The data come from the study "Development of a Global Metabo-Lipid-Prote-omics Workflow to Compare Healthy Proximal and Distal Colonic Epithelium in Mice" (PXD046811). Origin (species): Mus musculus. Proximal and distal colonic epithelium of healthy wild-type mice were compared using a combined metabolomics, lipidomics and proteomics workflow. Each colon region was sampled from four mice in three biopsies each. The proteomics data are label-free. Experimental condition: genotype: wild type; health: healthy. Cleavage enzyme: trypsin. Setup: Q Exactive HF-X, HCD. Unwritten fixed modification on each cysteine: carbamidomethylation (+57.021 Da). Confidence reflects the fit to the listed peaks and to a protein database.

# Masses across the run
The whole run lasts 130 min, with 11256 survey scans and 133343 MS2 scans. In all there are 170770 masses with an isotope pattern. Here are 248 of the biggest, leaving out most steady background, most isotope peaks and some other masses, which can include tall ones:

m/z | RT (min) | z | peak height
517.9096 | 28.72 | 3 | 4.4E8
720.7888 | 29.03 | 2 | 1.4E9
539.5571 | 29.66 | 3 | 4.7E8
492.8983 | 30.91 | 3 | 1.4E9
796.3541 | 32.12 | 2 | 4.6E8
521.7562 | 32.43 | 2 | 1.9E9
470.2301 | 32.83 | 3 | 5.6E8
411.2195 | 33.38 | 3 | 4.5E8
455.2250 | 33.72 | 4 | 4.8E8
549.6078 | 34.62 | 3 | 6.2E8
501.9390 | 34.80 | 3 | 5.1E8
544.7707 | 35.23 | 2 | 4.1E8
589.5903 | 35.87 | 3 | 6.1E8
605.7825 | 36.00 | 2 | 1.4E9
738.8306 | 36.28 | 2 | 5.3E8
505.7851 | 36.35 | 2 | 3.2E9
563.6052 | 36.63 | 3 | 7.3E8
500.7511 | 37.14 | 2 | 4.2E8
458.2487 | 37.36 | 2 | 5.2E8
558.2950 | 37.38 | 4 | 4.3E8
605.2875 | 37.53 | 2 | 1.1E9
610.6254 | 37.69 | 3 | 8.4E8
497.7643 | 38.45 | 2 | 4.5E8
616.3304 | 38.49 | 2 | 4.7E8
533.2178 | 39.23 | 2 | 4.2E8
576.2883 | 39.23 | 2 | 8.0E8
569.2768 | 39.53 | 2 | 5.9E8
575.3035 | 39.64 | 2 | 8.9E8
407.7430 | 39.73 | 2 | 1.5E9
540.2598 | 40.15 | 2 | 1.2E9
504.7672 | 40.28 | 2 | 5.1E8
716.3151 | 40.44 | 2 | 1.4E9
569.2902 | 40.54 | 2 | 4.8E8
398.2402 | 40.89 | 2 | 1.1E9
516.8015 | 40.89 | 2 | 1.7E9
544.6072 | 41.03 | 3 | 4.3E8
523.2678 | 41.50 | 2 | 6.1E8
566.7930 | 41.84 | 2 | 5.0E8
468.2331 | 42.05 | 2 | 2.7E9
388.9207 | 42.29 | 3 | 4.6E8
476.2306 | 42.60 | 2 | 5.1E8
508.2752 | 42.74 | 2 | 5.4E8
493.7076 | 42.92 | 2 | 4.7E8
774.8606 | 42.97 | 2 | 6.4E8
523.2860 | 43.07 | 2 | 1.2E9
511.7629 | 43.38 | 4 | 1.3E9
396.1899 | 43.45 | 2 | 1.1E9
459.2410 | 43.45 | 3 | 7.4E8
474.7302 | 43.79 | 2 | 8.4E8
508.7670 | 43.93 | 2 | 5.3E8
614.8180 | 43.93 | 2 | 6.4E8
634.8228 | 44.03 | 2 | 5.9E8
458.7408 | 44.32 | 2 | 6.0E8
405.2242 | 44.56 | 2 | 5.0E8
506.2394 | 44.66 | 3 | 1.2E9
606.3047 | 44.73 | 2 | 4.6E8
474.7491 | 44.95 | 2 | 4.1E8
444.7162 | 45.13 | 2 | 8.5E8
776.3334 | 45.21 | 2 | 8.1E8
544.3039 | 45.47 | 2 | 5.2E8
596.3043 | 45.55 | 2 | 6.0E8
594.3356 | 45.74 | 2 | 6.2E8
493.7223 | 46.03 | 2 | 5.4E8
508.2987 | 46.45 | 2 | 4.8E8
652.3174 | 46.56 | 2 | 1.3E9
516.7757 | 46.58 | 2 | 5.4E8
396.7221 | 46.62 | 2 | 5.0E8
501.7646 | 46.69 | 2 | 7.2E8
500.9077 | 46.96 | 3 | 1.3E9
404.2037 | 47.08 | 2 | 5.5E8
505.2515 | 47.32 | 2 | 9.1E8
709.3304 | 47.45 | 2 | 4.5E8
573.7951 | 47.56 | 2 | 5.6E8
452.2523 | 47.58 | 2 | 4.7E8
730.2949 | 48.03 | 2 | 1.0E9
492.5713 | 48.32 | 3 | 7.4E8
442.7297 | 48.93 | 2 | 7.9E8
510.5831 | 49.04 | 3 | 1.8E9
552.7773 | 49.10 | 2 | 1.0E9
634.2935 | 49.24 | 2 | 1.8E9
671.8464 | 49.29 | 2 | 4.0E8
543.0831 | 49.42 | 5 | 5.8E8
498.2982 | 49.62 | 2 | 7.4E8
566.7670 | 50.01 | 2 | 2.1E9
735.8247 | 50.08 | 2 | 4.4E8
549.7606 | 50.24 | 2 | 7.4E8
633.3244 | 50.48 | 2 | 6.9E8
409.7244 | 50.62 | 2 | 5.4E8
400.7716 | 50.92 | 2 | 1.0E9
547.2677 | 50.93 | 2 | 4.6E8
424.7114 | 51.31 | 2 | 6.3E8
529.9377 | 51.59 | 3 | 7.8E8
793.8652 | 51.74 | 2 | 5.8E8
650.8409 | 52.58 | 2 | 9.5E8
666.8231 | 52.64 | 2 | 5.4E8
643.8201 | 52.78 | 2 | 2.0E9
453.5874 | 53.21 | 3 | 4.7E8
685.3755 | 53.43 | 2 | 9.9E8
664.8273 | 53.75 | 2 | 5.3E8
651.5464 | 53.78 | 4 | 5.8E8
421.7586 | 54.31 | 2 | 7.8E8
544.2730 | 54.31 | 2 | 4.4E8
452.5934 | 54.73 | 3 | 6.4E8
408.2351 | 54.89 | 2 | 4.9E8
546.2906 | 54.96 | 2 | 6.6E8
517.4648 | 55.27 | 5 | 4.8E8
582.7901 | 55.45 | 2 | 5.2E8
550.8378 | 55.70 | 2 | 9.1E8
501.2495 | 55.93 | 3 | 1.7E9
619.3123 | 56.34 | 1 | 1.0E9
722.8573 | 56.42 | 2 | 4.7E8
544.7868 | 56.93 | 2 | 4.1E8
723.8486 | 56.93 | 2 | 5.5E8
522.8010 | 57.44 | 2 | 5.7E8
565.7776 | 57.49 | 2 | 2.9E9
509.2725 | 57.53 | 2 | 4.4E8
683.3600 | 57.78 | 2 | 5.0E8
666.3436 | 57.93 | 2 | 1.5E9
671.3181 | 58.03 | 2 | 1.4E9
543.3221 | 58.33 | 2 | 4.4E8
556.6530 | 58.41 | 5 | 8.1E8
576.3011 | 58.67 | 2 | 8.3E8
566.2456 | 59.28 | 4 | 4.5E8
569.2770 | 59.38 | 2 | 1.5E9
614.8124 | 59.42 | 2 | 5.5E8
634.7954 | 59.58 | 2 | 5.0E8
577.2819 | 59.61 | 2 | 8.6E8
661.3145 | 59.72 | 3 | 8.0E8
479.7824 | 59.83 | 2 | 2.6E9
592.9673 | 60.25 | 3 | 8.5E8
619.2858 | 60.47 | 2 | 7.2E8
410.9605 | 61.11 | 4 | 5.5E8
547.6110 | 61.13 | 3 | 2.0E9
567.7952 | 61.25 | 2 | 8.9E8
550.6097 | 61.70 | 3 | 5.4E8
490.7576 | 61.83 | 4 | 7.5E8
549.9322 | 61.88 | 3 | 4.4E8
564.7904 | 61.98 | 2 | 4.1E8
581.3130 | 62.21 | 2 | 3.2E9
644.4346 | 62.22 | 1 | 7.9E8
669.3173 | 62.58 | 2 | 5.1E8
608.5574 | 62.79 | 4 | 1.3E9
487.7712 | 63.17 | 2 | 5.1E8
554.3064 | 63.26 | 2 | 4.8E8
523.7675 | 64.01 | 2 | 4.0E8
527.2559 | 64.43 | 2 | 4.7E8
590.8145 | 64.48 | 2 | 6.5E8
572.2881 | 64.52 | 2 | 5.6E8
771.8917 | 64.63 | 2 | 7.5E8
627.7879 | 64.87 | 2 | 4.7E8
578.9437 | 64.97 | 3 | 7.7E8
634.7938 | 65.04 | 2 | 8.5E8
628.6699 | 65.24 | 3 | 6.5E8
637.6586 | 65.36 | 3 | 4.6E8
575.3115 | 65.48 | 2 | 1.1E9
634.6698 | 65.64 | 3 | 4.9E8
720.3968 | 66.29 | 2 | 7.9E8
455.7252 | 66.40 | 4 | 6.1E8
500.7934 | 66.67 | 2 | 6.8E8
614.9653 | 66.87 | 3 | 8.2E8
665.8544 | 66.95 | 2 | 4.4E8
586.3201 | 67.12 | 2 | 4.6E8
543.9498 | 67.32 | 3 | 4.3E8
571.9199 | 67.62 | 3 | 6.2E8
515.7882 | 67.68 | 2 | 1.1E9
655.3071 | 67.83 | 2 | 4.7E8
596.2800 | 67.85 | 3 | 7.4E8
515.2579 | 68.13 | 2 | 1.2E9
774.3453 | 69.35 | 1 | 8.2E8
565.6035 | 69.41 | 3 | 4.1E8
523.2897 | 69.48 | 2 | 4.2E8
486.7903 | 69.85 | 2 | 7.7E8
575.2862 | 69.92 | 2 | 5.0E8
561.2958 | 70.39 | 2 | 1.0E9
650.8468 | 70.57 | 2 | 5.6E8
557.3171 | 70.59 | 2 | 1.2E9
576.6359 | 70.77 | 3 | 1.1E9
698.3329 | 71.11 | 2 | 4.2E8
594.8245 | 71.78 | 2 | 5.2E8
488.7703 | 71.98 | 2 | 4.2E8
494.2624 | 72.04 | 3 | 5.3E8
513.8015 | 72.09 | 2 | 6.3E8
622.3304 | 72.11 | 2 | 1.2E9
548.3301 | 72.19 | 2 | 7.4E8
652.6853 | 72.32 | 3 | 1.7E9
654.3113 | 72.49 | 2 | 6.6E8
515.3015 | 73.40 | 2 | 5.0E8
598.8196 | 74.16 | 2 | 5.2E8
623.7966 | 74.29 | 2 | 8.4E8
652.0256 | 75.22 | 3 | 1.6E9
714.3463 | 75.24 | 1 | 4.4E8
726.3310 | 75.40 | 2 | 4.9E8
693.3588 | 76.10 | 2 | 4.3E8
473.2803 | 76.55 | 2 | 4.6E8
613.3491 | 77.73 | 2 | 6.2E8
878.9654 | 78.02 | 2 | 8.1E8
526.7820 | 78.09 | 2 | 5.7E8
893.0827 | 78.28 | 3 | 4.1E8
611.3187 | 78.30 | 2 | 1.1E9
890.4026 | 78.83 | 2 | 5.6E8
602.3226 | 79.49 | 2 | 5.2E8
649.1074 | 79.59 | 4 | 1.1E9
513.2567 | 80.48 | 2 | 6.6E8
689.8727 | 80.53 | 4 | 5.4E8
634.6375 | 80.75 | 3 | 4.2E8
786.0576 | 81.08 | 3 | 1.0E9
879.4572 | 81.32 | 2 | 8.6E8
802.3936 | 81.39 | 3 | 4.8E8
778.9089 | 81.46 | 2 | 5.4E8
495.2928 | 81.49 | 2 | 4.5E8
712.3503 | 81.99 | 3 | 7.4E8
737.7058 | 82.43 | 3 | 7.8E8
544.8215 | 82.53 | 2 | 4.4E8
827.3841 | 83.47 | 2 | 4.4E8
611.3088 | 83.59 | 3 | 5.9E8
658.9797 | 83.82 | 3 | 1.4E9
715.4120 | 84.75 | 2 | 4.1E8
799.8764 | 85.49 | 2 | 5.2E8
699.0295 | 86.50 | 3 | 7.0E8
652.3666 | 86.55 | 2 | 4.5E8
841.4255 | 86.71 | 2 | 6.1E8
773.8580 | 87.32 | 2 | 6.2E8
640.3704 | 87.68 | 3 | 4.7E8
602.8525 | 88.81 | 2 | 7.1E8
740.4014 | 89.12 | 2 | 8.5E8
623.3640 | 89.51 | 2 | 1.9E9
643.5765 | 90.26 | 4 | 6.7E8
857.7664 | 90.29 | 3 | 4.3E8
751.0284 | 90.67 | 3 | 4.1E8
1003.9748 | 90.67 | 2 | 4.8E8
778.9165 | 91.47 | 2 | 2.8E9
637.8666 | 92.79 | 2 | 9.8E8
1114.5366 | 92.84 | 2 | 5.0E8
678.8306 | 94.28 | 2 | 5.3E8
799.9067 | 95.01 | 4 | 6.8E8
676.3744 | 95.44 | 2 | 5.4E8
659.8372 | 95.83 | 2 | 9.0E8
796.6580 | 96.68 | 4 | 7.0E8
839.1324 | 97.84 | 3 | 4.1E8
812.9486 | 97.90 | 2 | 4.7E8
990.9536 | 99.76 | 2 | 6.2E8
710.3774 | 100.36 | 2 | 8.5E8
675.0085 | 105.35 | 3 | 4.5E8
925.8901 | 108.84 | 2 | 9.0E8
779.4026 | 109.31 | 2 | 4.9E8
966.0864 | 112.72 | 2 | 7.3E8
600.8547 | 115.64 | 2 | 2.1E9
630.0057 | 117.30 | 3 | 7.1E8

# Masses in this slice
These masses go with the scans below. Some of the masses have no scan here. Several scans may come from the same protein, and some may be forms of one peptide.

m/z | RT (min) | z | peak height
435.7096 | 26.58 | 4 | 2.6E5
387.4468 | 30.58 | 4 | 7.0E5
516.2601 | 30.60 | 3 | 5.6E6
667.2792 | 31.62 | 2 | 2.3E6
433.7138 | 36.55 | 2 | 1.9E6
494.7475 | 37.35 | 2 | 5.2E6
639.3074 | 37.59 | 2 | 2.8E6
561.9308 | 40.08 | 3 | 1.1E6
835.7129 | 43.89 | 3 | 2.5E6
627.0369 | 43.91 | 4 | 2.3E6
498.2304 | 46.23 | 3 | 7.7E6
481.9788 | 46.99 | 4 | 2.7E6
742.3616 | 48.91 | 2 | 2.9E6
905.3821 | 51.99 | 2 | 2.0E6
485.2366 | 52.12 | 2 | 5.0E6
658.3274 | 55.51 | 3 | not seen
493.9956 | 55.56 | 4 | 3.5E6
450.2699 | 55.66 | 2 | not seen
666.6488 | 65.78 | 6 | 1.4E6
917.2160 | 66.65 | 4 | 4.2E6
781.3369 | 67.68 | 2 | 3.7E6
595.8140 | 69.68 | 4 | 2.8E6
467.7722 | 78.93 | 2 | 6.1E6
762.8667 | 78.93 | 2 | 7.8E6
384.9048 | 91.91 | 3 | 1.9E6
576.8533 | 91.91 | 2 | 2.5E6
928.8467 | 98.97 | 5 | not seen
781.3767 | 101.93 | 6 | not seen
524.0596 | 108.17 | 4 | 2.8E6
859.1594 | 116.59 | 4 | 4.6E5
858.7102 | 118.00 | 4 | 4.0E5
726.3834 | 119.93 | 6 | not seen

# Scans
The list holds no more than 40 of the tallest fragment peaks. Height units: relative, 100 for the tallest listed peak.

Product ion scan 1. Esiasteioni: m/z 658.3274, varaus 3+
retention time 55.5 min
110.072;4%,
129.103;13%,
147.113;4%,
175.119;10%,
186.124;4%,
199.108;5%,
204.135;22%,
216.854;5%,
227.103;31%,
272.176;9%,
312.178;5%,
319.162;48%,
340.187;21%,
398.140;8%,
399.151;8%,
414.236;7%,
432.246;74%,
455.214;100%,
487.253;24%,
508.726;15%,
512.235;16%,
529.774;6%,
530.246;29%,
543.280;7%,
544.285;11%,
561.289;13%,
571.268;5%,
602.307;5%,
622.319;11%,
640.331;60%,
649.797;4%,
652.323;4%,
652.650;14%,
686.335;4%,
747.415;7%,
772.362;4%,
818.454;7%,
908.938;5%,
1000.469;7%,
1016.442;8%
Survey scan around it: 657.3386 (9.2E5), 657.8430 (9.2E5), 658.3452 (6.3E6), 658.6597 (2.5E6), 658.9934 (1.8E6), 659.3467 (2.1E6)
Proposed peptides: {"RGESLDNLDSQRPGSWR": 0.90}
Ions assigned:
- 175.119: y1
- 602.307: y5
- 487.253: y8^2
- 908.938: y16^2
- 772.362: b7
- 1000.469: b9
- 686.335: b12^2
- 652.323: p-H2O^3
- 652.650: p-NH3^3

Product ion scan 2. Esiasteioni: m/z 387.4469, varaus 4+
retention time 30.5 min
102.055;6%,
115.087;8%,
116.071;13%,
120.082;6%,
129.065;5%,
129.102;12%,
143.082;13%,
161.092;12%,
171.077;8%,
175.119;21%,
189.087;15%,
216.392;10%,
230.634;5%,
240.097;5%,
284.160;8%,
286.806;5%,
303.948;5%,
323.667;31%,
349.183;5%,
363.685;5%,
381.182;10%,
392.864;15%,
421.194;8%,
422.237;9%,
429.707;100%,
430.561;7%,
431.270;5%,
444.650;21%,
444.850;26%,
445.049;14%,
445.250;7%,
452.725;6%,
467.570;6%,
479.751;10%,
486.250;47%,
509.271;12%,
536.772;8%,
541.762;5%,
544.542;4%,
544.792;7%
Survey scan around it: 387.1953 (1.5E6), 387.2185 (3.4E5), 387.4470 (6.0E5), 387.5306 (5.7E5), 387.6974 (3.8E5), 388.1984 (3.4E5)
Proposed peptides: {"EQLMREEAEQKR": 0.90}
Ions assigned:
- 175.119: y1
- 431.270: y3
- 349.183: y8^3
- 392.864: y9^3
- 430.561: y10^3
- 240.097: b2-H2O
- 102.055: a1

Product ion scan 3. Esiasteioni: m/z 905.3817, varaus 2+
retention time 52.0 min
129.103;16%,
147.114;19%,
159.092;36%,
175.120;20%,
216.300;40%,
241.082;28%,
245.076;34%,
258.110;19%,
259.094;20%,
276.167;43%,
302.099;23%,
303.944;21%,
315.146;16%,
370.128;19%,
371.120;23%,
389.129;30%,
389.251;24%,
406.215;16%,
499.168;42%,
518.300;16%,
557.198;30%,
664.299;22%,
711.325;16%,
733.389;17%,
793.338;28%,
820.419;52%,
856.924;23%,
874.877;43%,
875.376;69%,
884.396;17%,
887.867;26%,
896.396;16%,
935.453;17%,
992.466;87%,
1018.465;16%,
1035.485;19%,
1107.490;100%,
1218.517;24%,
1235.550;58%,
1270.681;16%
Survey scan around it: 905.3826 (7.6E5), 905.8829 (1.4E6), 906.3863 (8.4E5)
Proposed peptides: {"DEGSWQDGDSSQEITR": 0.99}
Ions assigned:
- 175.120: y1
- 276.167: y2
- 389.251: y3
- 518.300: y4
- 733.389: y6
- 820.419: y7
- 935.453: y8
- 992.466: y9
- 1107.490: y10
- 1235.550: y11
- 711.325: y12^2
- 245.076: b2
- 302.099: b3
- 389.129: b4
- 1218.517: y11-NH3
- 371.120: b4-H2O
- 557.198: b5-H2O
- 258.110: internal QE
- 315.146: internal WQ
- 159.092: immonium W

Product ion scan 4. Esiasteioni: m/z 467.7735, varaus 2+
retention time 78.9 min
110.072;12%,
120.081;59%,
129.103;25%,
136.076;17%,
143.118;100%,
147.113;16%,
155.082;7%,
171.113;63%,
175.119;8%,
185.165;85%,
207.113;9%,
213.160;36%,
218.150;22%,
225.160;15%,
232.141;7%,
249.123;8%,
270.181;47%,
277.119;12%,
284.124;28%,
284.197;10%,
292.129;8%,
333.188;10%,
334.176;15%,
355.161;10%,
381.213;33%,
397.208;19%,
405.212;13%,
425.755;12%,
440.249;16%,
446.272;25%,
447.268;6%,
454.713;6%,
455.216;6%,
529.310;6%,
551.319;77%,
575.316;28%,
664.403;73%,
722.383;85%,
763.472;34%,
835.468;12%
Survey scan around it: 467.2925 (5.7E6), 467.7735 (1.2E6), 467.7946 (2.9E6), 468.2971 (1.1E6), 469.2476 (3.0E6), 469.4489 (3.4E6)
Proposed peptides: no confident match
Part of the spectrum fits: GLVLGIYAK/2 at m/z 467.29, with y1 147.113, b2 171.113, y2 218.150, b3 270.181, y3 381.213, y5 551.319, y6 664.403, y7 763.472

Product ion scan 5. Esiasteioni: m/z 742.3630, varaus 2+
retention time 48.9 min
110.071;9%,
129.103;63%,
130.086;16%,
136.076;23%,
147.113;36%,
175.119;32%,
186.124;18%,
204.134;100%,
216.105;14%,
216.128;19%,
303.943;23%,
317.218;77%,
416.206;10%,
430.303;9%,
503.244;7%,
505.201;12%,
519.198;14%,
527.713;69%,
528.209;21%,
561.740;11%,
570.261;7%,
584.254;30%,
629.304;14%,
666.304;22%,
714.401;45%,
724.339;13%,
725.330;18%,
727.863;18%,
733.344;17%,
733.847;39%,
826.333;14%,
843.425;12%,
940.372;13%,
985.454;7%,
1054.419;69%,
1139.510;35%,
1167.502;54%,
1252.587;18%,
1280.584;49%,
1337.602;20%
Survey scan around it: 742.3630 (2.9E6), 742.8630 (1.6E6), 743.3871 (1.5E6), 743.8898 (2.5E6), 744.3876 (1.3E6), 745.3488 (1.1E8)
Proposed peptides: {"RVCSYCNNILGK": 0.99}
Ions assigned:
- 147.113: y1
- 204.134: y2
- 317.218: y3
- 430.303: y4
- 416.206: b3
- 503.244: b4
- 666.304: b5
- 826.333: b6
- 940.372: b7
- 1054.419: b8
- 527.713: b8^2
- 1167.502: b9
- 584.254: b9^2
- 1280.584: b10
- 1337.602: b11
- 129.103: y1-H2O
- 130.086: y1-NH3
- 186.124: y2-H2O
- 519.198: b8-NH3^2
- 1139.510: a9
- 1252.587: a10
- 733.847: p-NH3^2
- 136.076: immonium Y

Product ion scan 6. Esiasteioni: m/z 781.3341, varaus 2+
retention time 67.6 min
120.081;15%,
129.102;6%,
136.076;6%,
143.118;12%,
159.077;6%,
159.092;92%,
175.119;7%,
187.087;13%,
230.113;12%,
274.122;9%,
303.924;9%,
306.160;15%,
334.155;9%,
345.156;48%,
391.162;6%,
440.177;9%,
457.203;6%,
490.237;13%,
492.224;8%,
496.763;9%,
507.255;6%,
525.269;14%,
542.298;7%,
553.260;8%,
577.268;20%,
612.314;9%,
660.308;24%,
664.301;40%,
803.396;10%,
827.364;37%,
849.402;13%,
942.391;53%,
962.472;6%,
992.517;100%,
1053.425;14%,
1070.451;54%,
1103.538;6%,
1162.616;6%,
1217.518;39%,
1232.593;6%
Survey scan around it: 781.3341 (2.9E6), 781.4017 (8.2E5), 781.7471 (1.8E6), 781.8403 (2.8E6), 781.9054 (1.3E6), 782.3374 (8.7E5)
Proposed peptides: {"SAWFQDYSSGGGGSR": 0.99}
Ions assigned:
- 175.119: y1
- 490.237: y6
- 577.268: y7
- 664.301: y8
- 827.364: y9
- 942.391: y10
- 1070.451: y11
- 1217.518: y12
- 159.077: b2
- 345.156: b3
- 492.224: b4
- 1053.425: y11-NH3
- 306.160: internal WF-CO
- 334.155: internal WF
- 391.162: internal FQD
- 120.081: immonium F
- 136.076: immonium Y
- 159.092: immonium W

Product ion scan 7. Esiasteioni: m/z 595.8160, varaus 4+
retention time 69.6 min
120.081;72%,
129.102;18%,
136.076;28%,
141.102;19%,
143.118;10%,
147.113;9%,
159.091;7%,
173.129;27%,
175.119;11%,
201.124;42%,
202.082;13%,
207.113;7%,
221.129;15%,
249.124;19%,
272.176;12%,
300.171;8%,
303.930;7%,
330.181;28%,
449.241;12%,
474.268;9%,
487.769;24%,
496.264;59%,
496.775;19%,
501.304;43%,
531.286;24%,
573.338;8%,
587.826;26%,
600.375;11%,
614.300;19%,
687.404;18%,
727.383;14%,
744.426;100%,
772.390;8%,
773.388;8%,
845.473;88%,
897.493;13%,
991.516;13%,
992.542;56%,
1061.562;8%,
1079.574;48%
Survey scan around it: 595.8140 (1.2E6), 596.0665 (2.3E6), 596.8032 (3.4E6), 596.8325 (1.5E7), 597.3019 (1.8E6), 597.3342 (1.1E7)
Proposed peptides: {"IWNSSLQSNKEPVGILTSNHR": 0.90}
Ions assigned:
- 175.119: y1
- 614.300: y5
- 727.383: y6
- 897.493: y8
- 300.171: b2
- 272.176: a2
- 159.091: immonium W

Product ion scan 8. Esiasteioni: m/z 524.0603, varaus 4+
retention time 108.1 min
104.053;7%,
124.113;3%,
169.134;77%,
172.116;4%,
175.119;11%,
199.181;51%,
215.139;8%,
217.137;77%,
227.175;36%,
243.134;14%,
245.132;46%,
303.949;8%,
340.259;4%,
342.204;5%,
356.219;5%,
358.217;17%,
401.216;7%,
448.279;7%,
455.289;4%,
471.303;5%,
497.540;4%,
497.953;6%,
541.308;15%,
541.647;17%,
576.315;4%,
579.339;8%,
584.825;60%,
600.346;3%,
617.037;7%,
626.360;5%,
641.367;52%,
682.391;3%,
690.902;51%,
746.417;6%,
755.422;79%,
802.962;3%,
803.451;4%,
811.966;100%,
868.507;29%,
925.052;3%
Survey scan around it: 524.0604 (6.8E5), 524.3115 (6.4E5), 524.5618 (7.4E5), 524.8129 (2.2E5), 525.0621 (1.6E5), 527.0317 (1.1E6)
Proposed peptides: {"LMLLLEVISGERLPKPER": 0.99}
Ions assigned:
- 175.119: y1
- 401.216: y3
- 626.360: y5
- 448.279: y7^2
- 342.204: y8^3
- 541.308: y9^2
- 584.825: y10^2
- 641.367: y11^2
- 690.902: y12^2
- 755.422: y13^2
- 811.966: y14^2
- 541.647: y14^3
- 868.507: y15^2
- 579.339: y15^3
- 925.052: y16^2
- 617.037: y16^3
- 245.132: b2
- 358.217: b3
- 471.303: b4
- 576.315: y10-NH3^2
- 682.391: y12-NH3^2
- 746.417: y13-H2O^2
- 802.962: y14-H2O^2
- 803.451: y14-NH3^2
- 217.137: a2
- 199.181: internal LL-CO
- 215.139: internal LE-CO
- 227.175: internal LL
- 243.134: internal LE
- 340.259: internal LLL
- 356.219: internal LLE
- 455.289: internal LLEV
- 104.053: immonium M

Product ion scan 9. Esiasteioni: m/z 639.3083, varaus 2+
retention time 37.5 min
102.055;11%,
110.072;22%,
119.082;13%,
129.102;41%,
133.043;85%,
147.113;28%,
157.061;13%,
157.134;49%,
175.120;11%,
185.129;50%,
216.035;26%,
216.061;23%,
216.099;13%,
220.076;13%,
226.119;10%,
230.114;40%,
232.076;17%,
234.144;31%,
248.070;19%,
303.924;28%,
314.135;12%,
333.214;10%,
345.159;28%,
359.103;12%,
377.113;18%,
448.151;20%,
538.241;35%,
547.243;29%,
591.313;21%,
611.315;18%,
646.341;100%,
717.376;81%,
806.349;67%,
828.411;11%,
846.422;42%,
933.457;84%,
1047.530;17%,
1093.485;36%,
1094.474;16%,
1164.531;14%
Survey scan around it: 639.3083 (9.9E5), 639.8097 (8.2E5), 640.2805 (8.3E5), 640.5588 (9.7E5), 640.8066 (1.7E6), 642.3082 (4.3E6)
Proposed peptides: {"LACSEAPTDVSK": 0.99}
Ions assigned:
- 147.113: y1
- 234.144: y2
- 333.214: y3
- 646.341: y6
- 717.376: y7
- 846.422: y8
- 933.457: y9
- 1093.485: y10
- 547.243: y10^2
- 1164.531: y11
- 185.129: b2
- 345.159: b3
- 129.102: y1-H2O
- 828.411: y8-H2O
- 538.241: y10-H2O^2
- 157.134: a2
- 220.076: internal CS-CO
- 232.076: internal AC
- 248.070: internal CS
- 314.135: internal PTD
- 359.103: internal CSE-H2O
- 377.113: internal CSE
- 448.151: internal ACSE
- 102.055: immonium E
- 133.043: immonium C(cam)

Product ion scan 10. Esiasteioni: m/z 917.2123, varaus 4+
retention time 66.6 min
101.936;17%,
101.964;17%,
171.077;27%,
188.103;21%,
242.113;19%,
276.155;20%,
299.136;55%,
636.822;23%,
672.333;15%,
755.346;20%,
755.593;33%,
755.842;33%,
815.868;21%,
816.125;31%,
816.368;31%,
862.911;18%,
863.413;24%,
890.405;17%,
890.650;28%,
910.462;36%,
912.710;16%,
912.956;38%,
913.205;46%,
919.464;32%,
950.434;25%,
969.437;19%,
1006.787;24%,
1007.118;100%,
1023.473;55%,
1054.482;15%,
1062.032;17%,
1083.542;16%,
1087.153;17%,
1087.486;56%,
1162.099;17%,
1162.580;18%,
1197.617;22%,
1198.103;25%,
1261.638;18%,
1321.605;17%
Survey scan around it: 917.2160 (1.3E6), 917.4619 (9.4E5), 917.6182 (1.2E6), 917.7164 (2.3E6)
Proposed peptides: {"RTPLPSEEPHQASLSSTLQRPSSLSSQQSWSTR": 0.60}
Ions assigned:
- 1062.032: y19^2
- 1162.099: y21^2
- 1197.617: y22^2
- 1261.638: y23^2
- 919.464: y25^3
- 910.462: b8
- 636.822: b11^2
- 672.333: b12^2
- 912.710: p-H2O^4
- 912.956: p-NH3^4
- 913.205: p-NH3^4+i

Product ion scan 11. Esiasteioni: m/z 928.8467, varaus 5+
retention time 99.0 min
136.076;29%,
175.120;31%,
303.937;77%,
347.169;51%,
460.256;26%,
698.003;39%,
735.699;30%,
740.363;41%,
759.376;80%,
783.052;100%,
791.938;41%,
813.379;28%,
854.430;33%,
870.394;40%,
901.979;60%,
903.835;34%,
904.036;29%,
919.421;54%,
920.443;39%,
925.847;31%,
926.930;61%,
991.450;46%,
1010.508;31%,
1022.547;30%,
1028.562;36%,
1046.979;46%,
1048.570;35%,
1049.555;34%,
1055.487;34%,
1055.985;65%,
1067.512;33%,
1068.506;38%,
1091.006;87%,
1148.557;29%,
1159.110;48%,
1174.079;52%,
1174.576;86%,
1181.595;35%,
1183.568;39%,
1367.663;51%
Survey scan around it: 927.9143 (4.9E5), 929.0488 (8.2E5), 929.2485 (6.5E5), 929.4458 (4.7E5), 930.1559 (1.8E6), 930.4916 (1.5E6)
Proposed peptides: {"KHEAFESDLAAHQDRVEQIAAIAQELNELDYYDSHNVNTR": 0.90}
Ions assigned:
- 175.120: y1
- 813.379: y13^2
- 870.394: y14^2
- 926.930: y15^2
- 991.450: y16^2
- 1055.487: y17^2
- 1091.006: y18^2
- 698.003: b18^3
- 735.699: b19^3
- 759.376: b20^3
- 1174.079: b21^2
- 783.052: b21^3
- 1046.979: y17-NH3^2
- 136.076: immonium Y
- 1055.985: y17^2+i
- 1174.576: b21^2+i

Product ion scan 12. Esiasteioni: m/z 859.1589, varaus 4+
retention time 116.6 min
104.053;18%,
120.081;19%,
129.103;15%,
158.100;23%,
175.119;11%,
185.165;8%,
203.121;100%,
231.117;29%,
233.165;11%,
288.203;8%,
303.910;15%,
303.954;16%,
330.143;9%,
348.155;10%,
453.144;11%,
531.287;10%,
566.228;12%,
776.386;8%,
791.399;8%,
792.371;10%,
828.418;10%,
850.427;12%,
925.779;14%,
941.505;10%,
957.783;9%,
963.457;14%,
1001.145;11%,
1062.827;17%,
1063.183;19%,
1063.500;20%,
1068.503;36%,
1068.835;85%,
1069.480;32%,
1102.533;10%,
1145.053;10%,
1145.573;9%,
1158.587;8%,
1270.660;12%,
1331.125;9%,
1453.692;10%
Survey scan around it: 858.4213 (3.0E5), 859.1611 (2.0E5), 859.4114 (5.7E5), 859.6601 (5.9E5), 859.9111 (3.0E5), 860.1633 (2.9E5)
Proposed peptides: {"MVSDINNGWQHLEQAEKGYEEW[+31.9898]LLNEIR": 0.35}
Ions assigned:
- 175.119: y1
- 288.203: y2
- 531.287: y4
- 1453.692: y11
- 791.399: y12^2
- 1145.053: y18^2
- 963.457: y23^3
- 1001.145: y24^3
- 1068.503: y26^3
- 231.117: b2
- 203.121: a2
- 104.053: immonium M
- 1068.835: y26^3+i

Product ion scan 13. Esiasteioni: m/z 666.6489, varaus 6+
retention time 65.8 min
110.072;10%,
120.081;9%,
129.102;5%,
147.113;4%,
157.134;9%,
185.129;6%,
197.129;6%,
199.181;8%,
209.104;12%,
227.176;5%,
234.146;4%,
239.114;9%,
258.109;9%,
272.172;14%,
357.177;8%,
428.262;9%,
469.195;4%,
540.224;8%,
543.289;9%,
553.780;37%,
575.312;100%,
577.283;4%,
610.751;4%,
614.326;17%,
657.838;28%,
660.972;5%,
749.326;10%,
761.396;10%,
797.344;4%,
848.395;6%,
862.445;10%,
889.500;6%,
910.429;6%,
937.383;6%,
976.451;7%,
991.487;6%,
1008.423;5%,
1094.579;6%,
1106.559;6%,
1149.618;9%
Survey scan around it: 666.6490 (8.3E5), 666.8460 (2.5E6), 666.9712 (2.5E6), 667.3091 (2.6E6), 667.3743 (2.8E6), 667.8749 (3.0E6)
Proposed peptides: {"AHPAEMPKEDSTTFANREDSVVAETQLASHSPEEQR": 0.60}
Ions assigned:
- 577.283: y10^2
- 209.104: b2
- 110.072: immonium H
- 120.081: immonium F

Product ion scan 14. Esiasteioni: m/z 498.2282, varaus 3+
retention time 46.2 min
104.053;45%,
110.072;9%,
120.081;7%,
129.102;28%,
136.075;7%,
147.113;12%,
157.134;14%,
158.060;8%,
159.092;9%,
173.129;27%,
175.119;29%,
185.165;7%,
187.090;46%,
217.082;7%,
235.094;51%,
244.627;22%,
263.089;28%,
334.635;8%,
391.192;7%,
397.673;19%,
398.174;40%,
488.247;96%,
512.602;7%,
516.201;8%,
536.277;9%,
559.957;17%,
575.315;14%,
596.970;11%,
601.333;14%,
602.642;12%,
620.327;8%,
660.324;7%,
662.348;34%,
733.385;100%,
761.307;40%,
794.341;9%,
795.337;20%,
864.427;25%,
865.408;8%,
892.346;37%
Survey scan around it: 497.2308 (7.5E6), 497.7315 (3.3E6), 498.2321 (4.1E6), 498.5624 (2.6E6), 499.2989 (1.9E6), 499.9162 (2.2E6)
Proposed peptides: {"REDDTSGMLPTDR": 0.99}
Ions assigned:
- 175.119: y1
- 391.192: y3
- 488.247: y4
- 244.627: y4^2
- 601.333: y5
- 516.201: b4
- 761.307: b7
- 892.346: b8
- 104.053: immonium M

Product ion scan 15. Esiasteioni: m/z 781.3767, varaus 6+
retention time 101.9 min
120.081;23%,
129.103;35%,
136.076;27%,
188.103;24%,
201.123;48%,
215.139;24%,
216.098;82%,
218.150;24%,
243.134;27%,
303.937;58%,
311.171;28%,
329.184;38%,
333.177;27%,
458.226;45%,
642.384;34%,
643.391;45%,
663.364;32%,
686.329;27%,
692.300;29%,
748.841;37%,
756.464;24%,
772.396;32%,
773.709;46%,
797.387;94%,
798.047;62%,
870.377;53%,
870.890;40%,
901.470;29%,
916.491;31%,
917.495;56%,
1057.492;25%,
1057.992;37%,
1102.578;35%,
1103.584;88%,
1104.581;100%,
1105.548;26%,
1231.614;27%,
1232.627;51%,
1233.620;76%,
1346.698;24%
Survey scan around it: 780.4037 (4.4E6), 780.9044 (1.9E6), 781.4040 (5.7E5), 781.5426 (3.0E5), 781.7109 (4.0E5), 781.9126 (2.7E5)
Proposed peptides: unidentified

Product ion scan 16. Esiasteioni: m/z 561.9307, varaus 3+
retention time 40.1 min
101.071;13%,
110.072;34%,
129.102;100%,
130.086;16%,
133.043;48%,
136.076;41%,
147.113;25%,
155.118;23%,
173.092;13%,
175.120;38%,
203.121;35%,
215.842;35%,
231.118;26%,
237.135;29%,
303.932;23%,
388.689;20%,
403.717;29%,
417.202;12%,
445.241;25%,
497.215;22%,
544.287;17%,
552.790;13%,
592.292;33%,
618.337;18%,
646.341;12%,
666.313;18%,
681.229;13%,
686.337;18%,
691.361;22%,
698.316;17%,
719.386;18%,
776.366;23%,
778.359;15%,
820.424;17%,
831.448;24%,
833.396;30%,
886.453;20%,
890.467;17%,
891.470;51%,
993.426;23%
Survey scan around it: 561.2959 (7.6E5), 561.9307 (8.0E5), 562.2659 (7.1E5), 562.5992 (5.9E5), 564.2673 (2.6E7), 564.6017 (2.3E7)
Proposed peptides: {"KCGFVVCGPCSEKR": 0.99}
Ions assigned:
- 175.120: y1
- 776.366: y6
- 388.689: y6^2
- 833.396: y7
- 417.202: y7^2
- 993.426: y8
- 497.215: y8^2
- 778.359: y13^2
- 592.292: b5
- 691.361: b6
- 133.043: immonium C(cam)

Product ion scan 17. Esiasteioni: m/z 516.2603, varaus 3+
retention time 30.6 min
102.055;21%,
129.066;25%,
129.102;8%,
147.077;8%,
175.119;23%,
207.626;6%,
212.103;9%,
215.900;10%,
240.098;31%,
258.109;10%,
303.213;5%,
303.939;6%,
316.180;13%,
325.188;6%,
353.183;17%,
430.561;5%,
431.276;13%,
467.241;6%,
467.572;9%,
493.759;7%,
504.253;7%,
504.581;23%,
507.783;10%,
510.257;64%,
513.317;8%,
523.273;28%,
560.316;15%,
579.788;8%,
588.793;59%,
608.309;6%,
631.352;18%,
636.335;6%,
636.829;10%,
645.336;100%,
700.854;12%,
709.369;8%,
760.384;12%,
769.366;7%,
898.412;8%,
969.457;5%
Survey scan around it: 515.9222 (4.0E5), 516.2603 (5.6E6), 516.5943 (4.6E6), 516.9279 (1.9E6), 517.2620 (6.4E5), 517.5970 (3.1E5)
The same neutral mass as scan 2, at another charge and at about the same time. The peaks in common include scan 2's y1, y3 and y10^3.
Proposed peptides: {"EQLMREEAEQKR": 0.99}
Ions assigned:
- 175.119: y1
- 303.213: y2
- 431.276: y3
- 560.316: y4
- 631.352: y5
- 316.180: y5^2
- 523.273: y8^2
- 588.793: y9^2
- 645.336: y10^2
- 430.561: y10^3
- 709.369: y11^2
- 258.109: b2
- 207.626: y3-NH3^2
- 579.788: y9-H2O^2
- 636.335: y10-H2O^2
- 700.854: y11-NH3^2
- 240.098: b2-H2O
- 353.183: b3-H2O
- 769.366: b6-H2O
- 898.412: b7-H2O
- 102.055: a1
- 510.257: p-H2O^3

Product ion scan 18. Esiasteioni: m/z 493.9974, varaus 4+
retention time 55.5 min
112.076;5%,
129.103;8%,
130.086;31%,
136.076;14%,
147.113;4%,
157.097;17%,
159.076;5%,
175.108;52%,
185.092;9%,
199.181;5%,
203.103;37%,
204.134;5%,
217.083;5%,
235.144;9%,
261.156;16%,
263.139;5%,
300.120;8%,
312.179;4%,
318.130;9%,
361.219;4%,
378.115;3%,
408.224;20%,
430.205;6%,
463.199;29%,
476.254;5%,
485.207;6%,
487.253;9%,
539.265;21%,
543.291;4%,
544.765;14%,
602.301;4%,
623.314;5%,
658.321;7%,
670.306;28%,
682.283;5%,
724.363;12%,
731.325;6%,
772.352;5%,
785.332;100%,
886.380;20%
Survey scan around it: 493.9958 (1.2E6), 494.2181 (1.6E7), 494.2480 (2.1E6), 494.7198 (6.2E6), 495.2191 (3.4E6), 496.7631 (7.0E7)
Same neutral mass as scan 1, in a different charge state and at about the same time. Shared peaks include that scan's b7, y5 and y8^2.
Proposed peptides: {"RGESLDNLDSQRPGSWR": 0.90}
Ions assigned:
- 602.301: y5
- 487.253: y8^2
- 544.765: y9^2
- 430.205: b4
- 543.291: b5
- 658.321: b6
- 772.352: b7
- 263.139: b5-H2O^2
Another precursor seems to contribute: TTDMMFGGK/2 at m/z 494.22, with y1 147.113, b2 203.103, y2 204.134, y3 261.156, b3 318.130, y4 408.224, y5 539.265, y6 670.306, y7 785.332, y8 886.380

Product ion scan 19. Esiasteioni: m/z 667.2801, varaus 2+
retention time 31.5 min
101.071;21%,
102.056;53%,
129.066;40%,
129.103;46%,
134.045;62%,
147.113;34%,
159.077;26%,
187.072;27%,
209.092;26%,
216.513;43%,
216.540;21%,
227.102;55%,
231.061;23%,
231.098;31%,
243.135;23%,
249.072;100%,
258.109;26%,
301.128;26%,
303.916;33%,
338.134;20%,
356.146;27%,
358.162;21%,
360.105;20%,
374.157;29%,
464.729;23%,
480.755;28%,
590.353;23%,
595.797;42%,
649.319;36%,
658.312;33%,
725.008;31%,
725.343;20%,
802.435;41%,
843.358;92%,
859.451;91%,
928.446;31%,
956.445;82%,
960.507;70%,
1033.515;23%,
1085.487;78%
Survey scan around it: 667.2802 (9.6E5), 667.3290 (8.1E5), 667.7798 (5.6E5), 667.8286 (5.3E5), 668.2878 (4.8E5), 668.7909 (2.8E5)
Proposed peptides: {"AGEEDRGQLEDD": 0.99}
Ions assigned:
- 134.045: y1
- 249.072: y2
- 129.066: b2
- 258.109: b3
- 843.358: b8
- 956.445: b9
- 1085.487: b10
- 231.061: y2-H2O
- 360.105: y3-H2O
- 101.071: a2
- 928.446: a9
- 358.162: internal LED
- 102.056: immonium E

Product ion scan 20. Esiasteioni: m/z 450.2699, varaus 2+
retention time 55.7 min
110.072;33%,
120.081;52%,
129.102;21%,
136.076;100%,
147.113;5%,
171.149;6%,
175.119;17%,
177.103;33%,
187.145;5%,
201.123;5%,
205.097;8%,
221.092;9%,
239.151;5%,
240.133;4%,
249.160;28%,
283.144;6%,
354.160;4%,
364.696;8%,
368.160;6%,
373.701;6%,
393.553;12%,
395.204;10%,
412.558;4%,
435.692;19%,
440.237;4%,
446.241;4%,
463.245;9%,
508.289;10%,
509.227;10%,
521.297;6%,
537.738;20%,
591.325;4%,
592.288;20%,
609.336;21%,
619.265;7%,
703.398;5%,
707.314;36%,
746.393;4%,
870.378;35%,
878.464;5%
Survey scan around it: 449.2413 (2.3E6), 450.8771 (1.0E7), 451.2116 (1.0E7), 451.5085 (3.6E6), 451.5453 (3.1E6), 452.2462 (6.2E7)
Proposed peptides: no confident match

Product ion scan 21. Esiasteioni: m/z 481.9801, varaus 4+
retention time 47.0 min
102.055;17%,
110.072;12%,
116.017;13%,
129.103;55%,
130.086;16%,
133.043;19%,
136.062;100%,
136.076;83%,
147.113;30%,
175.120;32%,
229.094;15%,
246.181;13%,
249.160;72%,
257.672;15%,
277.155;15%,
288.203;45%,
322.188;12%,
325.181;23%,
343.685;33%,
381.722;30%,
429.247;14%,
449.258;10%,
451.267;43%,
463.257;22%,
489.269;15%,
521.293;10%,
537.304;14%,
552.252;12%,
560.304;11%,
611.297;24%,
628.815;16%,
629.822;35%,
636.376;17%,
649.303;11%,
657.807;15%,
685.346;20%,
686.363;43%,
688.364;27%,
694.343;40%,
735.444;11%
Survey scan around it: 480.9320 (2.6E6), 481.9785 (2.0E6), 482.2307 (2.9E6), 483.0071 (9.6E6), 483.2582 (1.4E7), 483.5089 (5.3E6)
Proposed peptides: {"IRNHQLYCNDCYLR": 0.99}
Ions assigned:
- 175.120: y1
- 288.203: y2
- 451.267: y3
- 611.297: y4
- 521.293: b4
- 325.181: b5^2
- 381.722: b6^2
- 463.257: b7^2
- 657.807: b10^2
- 649.303: b10-NH3^2
- 110.072: immonium H
- 133.043: immonium C(cam)
- 136.076: immonium Y

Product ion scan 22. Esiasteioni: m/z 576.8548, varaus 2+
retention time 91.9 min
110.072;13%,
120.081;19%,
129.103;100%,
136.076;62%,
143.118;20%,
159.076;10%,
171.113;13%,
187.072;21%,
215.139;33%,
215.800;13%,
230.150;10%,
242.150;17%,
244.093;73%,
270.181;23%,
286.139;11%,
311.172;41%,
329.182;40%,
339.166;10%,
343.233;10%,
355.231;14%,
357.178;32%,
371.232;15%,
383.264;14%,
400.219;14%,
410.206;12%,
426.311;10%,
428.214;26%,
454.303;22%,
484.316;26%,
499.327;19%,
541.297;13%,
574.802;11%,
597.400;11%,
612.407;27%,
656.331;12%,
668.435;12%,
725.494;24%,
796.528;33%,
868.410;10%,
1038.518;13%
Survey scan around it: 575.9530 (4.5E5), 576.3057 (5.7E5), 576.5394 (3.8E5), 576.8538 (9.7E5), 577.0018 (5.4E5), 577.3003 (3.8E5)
Proposed peptides: {"ADGLALPIGVVK": 0.55, "ADGALLPIGVVK": 0.20}
Ions assigned, assuming the first:
- 612.407: y6
- 725.494: y7
- 796.528: y8
- 187.072: b2
- 244.093: b3
- 357.178: b4
- 428.214: b5
- 541.297: b6
- 129.103: y1-H2O
- 339.166: b4-H2O
- 410.206: b5-H2O
- 159.076: a2
- 329.182: a4
- 400.219: a5
- 242.150: internal GLA
- 270.181: internal IGV
- 286.139: internal DGL

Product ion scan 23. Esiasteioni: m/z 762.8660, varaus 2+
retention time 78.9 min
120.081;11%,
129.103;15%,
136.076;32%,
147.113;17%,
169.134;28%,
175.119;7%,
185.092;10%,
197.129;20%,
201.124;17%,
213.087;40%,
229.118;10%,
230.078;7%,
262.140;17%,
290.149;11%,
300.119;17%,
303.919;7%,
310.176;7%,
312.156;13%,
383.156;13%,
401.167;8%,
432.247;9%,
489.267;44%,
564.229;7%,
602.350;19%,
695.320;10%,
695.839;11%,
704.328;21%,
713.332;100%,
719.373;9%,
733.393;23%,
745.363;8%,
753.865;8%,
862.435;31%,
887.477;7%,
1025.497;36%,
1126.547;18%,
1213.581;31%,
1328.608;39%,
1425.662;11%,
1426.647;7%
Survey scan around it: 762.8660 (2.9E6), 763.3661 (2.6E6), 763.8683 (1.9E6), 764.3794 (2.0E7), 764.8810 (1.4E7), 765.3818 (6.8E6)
Proposed peptides: {"VPDSTYEMIGGLDK": 0.99}
Ions assigned:
- 147.113: y1
- 262.140: y2
- 432.247: y4
- 489.267: y5
- 602.350: y6
- 733.393: y7
- 862.435: y8
- 1025.497: y9
- 1126.547: y10
- 1213.581: y11
- 1328.608: y12
- 1425.662: y13
- 713.332: y13^2
- 197.129: b2
- 312.156: b3
- 129.103: y1-H2O
- 704.328: y13-H2O^2
- 169.134: a2
- 753.865: p-H2O^2
- 185.092: internal PD-CO
- 201.124: internal LD-CO
- 213.087: internal PD
- 229.118: internal LD
- 300.119: internal PDS
- 401.167: internal PDST
- 564.229: internal PDSTY
- 136.076: immonium Y

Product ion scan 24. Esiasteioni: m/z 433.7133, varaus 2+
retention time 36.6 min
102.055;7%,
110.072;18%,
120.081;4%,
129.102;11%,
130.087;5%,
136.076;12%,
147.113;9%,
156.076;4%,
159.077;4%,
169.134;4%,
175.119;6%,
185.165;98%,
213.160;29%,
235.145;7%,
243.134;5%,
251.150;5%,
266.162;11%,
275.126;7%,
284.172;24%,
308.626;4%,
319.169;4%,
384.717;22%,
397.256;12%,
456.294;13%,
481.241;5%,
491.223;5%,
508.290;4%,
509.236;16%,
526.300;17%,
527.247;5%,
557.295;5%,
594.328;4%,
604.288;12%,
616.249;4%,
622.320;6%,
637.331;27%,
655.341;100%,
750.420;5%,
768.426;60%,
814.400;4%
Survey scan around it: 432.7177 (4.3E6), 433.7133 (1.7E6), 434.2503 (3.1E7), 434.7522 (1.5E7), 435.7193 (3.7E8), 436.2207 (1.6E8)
Proposed peptides: {"VYSPNMR": 0.90}
Ions assigned:
- 175.119: y1
- 604.288: y5
- 235.145: a2
- 136.076: immonium Y
Another precursor seems to contribute: VLEELHK/2 at m/z 434.25, with y1 147.113, b2 213.160, y2 284.172, y3 397.256, y4 526.300, y5 655.341, y6 768.426

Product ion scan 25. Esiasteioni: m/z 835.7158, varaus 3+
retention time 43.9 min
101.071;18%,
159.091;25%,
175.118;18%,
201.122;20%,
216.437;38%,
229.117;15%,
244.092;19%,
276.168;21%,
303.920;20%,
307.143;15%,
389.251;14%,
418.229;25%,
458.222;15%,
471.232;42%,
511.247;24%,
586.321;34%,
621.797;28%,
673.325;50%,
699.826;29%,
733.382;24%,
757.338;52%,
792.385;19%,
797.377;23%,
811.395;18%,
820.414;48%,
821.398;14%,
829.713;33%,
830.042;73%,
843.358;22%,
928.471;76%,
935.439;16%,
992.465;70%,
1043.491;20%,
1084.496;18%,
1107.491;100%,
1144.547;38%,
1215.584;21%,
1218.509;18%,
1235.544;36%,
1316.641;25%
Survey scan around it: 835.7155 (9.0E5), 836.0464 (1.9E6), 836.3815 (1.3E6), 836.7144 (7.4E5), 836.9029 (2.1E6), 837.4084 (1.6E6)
Relative to scan 3, the neutral mass is about 695.38 Da heavier. Shared peaks include scan 3's y2, y3, y6, y7, y8, y9, y10 and y11. Shifted by that mass: scan 3's b4 to 1084.496 (b11 here).
Proposed peptides: {"DGAARPKDEGSWQDGDSSQEITR": 0.99}
Ions assigned:
- 175.118: y1
- 276.168: y2
- 389.251: y3
- 733.382: y6
- 820.414: y7
- 935.439: y8
- 992.465: y9
- 1107.491: y10
- 1235.544: y11
- 244.092: b3
- 471.232: b5
- 811.395: b8
- 1084.496: b11
- 699.826: b13^2
- 757.338: b14^2
- 843.358: b16^2
- 1218.509: y11-NH3
- 829.713: p-H2O^3
- 830.042: p-NH3^3
- 458.222: internal SQEI
- 101.071: immonium Q
- 159.091: immonium W

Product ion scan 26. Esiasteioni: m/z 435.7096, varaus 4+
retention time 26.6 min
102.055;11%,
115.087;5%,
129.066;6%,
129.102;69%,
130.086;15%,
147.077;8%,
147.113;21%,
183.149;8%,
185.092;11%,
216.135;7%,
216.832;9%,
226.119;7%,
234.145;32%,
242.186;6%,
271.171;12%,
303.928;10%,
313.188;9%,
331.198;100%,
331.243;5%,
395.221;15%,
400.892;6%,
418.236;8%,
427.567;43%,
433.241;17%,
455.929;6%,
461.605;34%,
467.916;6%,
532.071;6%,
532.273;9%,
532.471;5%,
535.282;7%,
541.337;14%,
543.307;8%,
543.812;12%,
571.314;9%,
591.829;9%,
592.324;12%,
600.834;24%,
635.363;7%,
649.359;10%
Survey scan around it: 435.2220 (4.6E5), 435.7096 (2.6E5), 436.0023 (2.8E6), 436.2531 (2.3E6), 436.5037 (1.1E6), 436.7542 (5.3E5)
Proposed peptides: {"TCSPFAEEFEPLPSK via the M+1 peak": 0.90}
Ions assigned:
- 147.113: y1
- 234.145: y2
- 331.198: y3
- 541.337: y5
- 271.171: y5^2
- 129.102: y1-H2O
- 130.086: y1-NH3
- 216.135: y2-H2O
- 313.188: y3-H2O
- 102.055: immonium E

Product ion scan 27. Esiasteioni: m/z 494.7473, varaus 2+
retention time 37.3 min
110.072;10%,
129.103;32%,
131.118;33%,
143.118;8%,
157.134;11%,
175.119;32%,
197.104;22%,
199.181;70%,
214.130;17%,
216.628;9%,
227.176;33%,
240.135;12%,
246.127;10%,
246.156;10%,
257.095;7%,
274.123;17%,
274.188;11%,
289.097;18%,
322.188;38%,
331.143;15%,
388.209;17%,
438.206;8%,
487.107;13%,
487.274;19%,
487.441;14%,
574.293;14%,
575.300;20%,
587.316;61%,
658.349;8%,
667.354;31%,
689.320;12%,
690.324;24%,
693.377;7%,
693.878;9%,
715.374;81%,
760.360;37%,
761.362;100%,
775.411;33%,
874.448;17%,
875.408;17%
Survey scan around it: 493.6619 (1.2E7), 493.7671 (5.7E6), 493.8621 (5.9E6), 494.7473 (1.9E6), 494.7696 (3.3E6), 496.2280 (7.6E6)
Proposed peptides: {"LCGAPSEVR": 0.99}
Ions assigned:
- 175.119: y1
- 274.188: y2
- 587.316: y5
- 658.349: y6
- 715.374: y7
- 875.408: y8
- 438.206: y8^2
- 274.123: b2
- 331.143: b3
- 246.127: a2
- 289.097: internal CGA

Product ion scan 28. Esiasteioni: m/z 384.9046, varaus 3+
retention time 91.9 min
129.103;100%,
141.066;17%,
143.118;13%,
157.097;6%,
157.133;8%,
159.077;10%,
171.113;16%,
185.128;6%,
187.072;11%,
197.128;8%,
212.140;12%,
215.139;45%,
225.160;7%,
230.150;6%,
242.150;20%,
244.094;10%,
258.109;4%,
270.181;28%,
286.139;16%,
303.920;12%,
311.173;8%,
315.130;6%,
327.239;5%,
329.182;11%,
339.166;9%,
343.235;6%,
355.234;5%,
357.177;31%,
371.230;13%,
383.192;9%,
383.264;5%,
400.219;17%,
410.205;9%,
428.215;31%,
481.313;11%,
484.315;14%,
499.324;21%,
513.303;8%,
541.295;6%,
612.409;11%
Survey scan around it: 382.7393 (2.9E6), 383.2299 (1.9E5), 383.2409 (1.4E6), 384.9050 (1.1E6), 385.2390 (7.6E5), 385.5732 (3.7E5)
Proposed peptides: {"ADGALLPIGVVK": 0.80, "ADGALLIPGVVK": 0.10}
Ions assigned, assuming the first:
- 612.409: y6
- 187.072: b2
- 244.094: b3
- 315.130: b4
- 428.215: b5
- 541.295: b6
- 129.103: y1-H2O
- 327.239: y3-H2O
- 410.205: b5-H2O
- 159.077: a2
- 400.219: a5
- 513.303: a6

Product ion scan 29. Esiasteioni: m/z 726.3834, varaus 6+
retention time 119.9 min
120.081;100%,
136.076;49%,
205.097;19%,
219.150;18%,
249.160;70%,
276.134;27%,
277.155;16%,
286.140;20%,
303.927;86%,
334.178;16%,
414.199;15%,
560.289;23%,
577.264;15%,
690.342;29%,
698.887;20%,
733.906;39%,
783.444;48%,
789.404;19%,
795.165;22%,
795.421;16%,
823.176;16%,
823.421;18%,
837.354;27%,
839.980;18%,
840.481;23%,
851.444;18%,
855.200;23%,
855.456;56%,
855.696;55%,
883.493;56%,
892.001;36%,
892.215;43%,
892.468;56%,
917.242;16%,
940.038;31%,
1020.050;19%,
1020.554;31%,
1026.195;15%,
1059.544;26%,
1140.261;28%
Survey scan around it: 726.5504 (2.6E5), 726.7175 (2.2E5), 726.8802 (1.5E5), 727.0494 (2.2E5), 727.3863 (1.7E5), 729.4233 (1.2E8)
Proposed peptides: {"LYGADGLVFGALTEDGHIDKELCLSLVALCRPLPVTFHR": 0.90}
Ions assigned:
- 560.289: y4
- 733.906: y12^2
- 783.444: y13^2
- 839.980: y14^2
- 883.493: y15^2
- 940.038: y16^2
- 1020.050: y17^2
- 1059.544: y27^3
- 277.155: b2
- 334.178: b3
- 577.264: b6
- 690.342: b7
- 789.404: b8
- 249.160: a2
- 205.097: internal FG
- 276.134: internal FGA
- 286.140: internal DGL
- 120.081: immonium F
- 136.076: immonium Y
- 840.481: y14^2+i
- 1020.554: y17^2+i

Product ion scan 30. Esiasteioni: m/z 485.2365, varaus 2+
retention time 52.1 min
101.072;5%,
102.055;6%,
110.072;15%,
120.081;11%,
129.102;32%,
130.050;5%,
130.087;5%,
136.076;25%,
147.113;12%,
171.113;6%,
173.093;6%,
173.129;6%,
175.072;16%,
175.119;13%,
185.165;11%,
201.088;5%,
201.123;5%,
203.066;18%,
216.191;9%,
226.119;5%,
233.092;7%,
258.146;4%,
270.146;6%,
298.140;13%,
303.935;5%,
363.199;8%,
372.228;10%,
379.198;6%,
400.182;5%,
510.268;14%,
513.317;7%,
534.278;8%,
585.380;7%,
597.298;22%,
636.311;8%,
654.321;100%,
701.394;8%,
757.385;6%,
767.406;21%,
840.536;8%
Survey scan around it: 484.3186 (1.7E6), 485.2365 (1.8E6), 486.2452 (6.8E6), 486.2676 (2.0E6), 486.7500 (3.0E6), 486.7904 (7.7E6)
Proposed peptides: {"DSLGSFSTR": 0.99}
Ions assigned:
- 175.119: y1
- 363.199: y3
- 510.268: y4
- 597.298: y5
- 654.321: y6
- 767.406: y7
- 203.066: b2
- 636.311: y6-H2O
- 298.140: b3-H2O
- 175.072: a2
- 171.113: internal LG
- 173.129: internal SL-CO
- 201.123: internal SL
- 258.146: internal SLG
- 120.081: immonium F

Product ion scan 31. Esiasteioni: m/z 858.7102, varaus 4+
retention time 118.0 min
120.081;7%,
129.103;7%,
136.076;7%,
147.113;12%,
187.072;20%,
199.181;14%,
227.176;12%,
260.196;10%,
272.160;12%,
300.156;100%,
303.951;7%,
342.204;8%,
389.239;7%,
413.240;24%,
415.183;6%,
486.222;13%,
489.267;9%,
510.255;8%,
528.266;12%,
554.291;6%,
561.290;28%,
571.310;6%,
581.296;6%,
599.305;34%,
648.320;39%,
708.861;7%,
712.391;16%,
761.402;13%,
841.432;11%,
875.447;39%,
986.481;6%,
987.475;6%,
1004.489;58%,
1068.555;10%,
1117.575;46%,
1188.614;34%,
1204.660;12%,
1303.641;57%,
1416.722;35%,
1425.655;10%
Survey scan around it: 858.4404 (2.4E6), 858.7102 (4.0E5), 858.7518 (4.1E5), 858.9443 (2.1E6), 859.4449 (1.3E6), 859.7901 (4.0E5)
Relative to scan 23, the neutral mass is about 1907.09 Da heavier. Recurring here: that scan's y1, y5 and y13.
Proposed peptides: {"ILPNKVDPLVSLMMVEKVPDSTYEMIGGLDK": 0.60}
Ions assigned:
- 147.113: y1
- 489.267: y5
- 1425.655: y13
- 227.176: b2
- 129.103: y1-H2O
- 199.181: a2
- 136.076: immonium Y
Another precursor seems to contribute: DAILDALENLSGDELK/2 at m/z 858.44, with b2 187.072, y2 260.196, b3 300.156, y3 389.239, b4 413.240, b5 528.266, y5 561.290, b6 599.305, y6 648.320, b7 712.391, y7 761.402, b8 841.432, y8 875.447, y9 1004.489, b10 1068.555, y10 1117.575, y11 1188.614, y12 1303.641, y13 1416.722

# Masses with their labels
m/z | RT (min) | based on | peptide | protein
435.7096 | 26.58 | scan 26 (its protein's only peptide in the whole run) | TCSPFAEEFEPLPSK via the M+1 peak | Grhl3 (rests on one peptide)
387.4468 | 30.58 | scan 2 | EQLMREEAEQKR | Caprin1
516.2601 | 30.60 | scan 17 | EQLMREEAEQKR | Caprin1
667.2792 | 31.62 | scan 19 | AGEEDRGQLEDD | Lmo7
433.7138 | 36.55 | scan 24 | VYSPNMR | Ampd3
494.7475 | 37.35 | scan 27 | LCGAPSEVR | Tnks1bp1
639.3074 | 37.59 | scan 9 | LACSEAPTDVSK | Tnks1bp1
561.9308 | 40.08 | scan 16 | KCGFVVCGPCSEKR | Plekhf2
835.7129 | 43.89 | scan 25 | DGAARPKDEGSWQDGDSSQEITR | Tnks1bp1
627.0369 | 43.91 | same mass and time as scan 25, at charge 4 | DGAARPKDEGSWQDGDSSQEITR | Tnks1bp1
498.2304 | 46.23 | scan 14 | REDDTSGMLPTDR | Lmo7
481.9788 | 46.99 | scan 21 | IRNHQLYCNDCYLR | Lmo7
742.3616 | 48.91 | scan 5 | RVCSYCNNILGK | Lmo7
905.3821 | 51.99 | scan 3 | DEGSWQDGDSSQEITR | Tnks1bp1
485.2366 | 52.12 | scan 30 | DSLGSFSTR | Tnks1bp1
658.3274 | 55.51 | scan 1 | RGESLDNLDSQRPGSWR | Lmo7
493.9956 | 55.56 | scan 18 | RGESLDNLDSQRPGSWR | Lmo7
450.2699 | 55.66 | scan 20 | not assigned | -
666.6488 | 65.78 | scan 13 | AHPAEMPKEDSTTFANREDSVVAETQLASHSPEEQR (uncertain) | Lmo7, if the peptide is right
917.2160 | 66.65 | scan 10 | RTPLPSEEPHQASLSSTLQRPSSLSSQQSWSTR (uncertain) | Lmo7, if the peptide is right
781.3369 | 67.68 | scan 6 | SAWFQDYSSGGGGSR | Tnks1bp1
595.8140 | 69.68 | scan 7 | IWNSSLQSNKEPVGILTSNHR | Crat
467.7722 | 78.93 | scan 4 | not assigned | -
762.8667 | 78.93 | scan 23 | VPDSTYEMIGGLDK | Psmc5
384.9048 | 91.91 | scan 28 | ADGALLPIGVVK (uncertain) | Icam1, if the peptide is right
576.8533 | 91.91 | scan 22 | ADGLALPIGVVK (uncertain) | -
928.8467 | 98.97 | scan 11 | KHEAFESDLAAHQDRVEQIAAIAQELNELDYYDSHNVNTR | Actn4
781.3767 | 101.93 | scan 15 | not assigned | -
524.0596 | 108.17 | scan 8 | LMLLLEVISGERLPKPER | Actn4
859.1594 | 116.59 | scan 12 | MVSDINNGWQHLEQAEKGYEEW[+31.9898]LLNEIR (only a guess) | Actn4, if the peptide is right
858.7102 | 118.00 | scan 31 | ILPNKVDPLVSLMMVEKVPDSTYEMIGGLDK (uncertain) | Psmc5, if the peptide is right
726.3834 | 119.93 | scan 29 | LYGADGLVFGALTEDGHIDKELCLSLVALCRPLPVTFHR | Cutc

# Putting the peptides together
- Scans 1, 5, 14, 18, 19 and 21: 5 peptides of LIM domain only 7 (Lmo7, A0AAQ4VMW3). These scans cover residues 1325-1336, 1443-1455, 1544-1560, 1642-1653 and 1691-1704 of its 1713 residues. Scans 10 and 13 may belong here too.
- Scans 3, 6, 9, 25, 27 and 30: 6 peptides of 182 kDa tankyrase-1-binding protein (Tnks1bp1, P58871). These scans cover residues 257-268, 865-873, 947-961, 1030-1052 and 1345-1353 of its 1720 residues.
- Scans 8 and 11: 2 peptides of Alpha-actinin-4 (Actn4, P57780). These scans cover residues 85-102 and 456-495 of its 912 residues. Scan 12 may belong here too.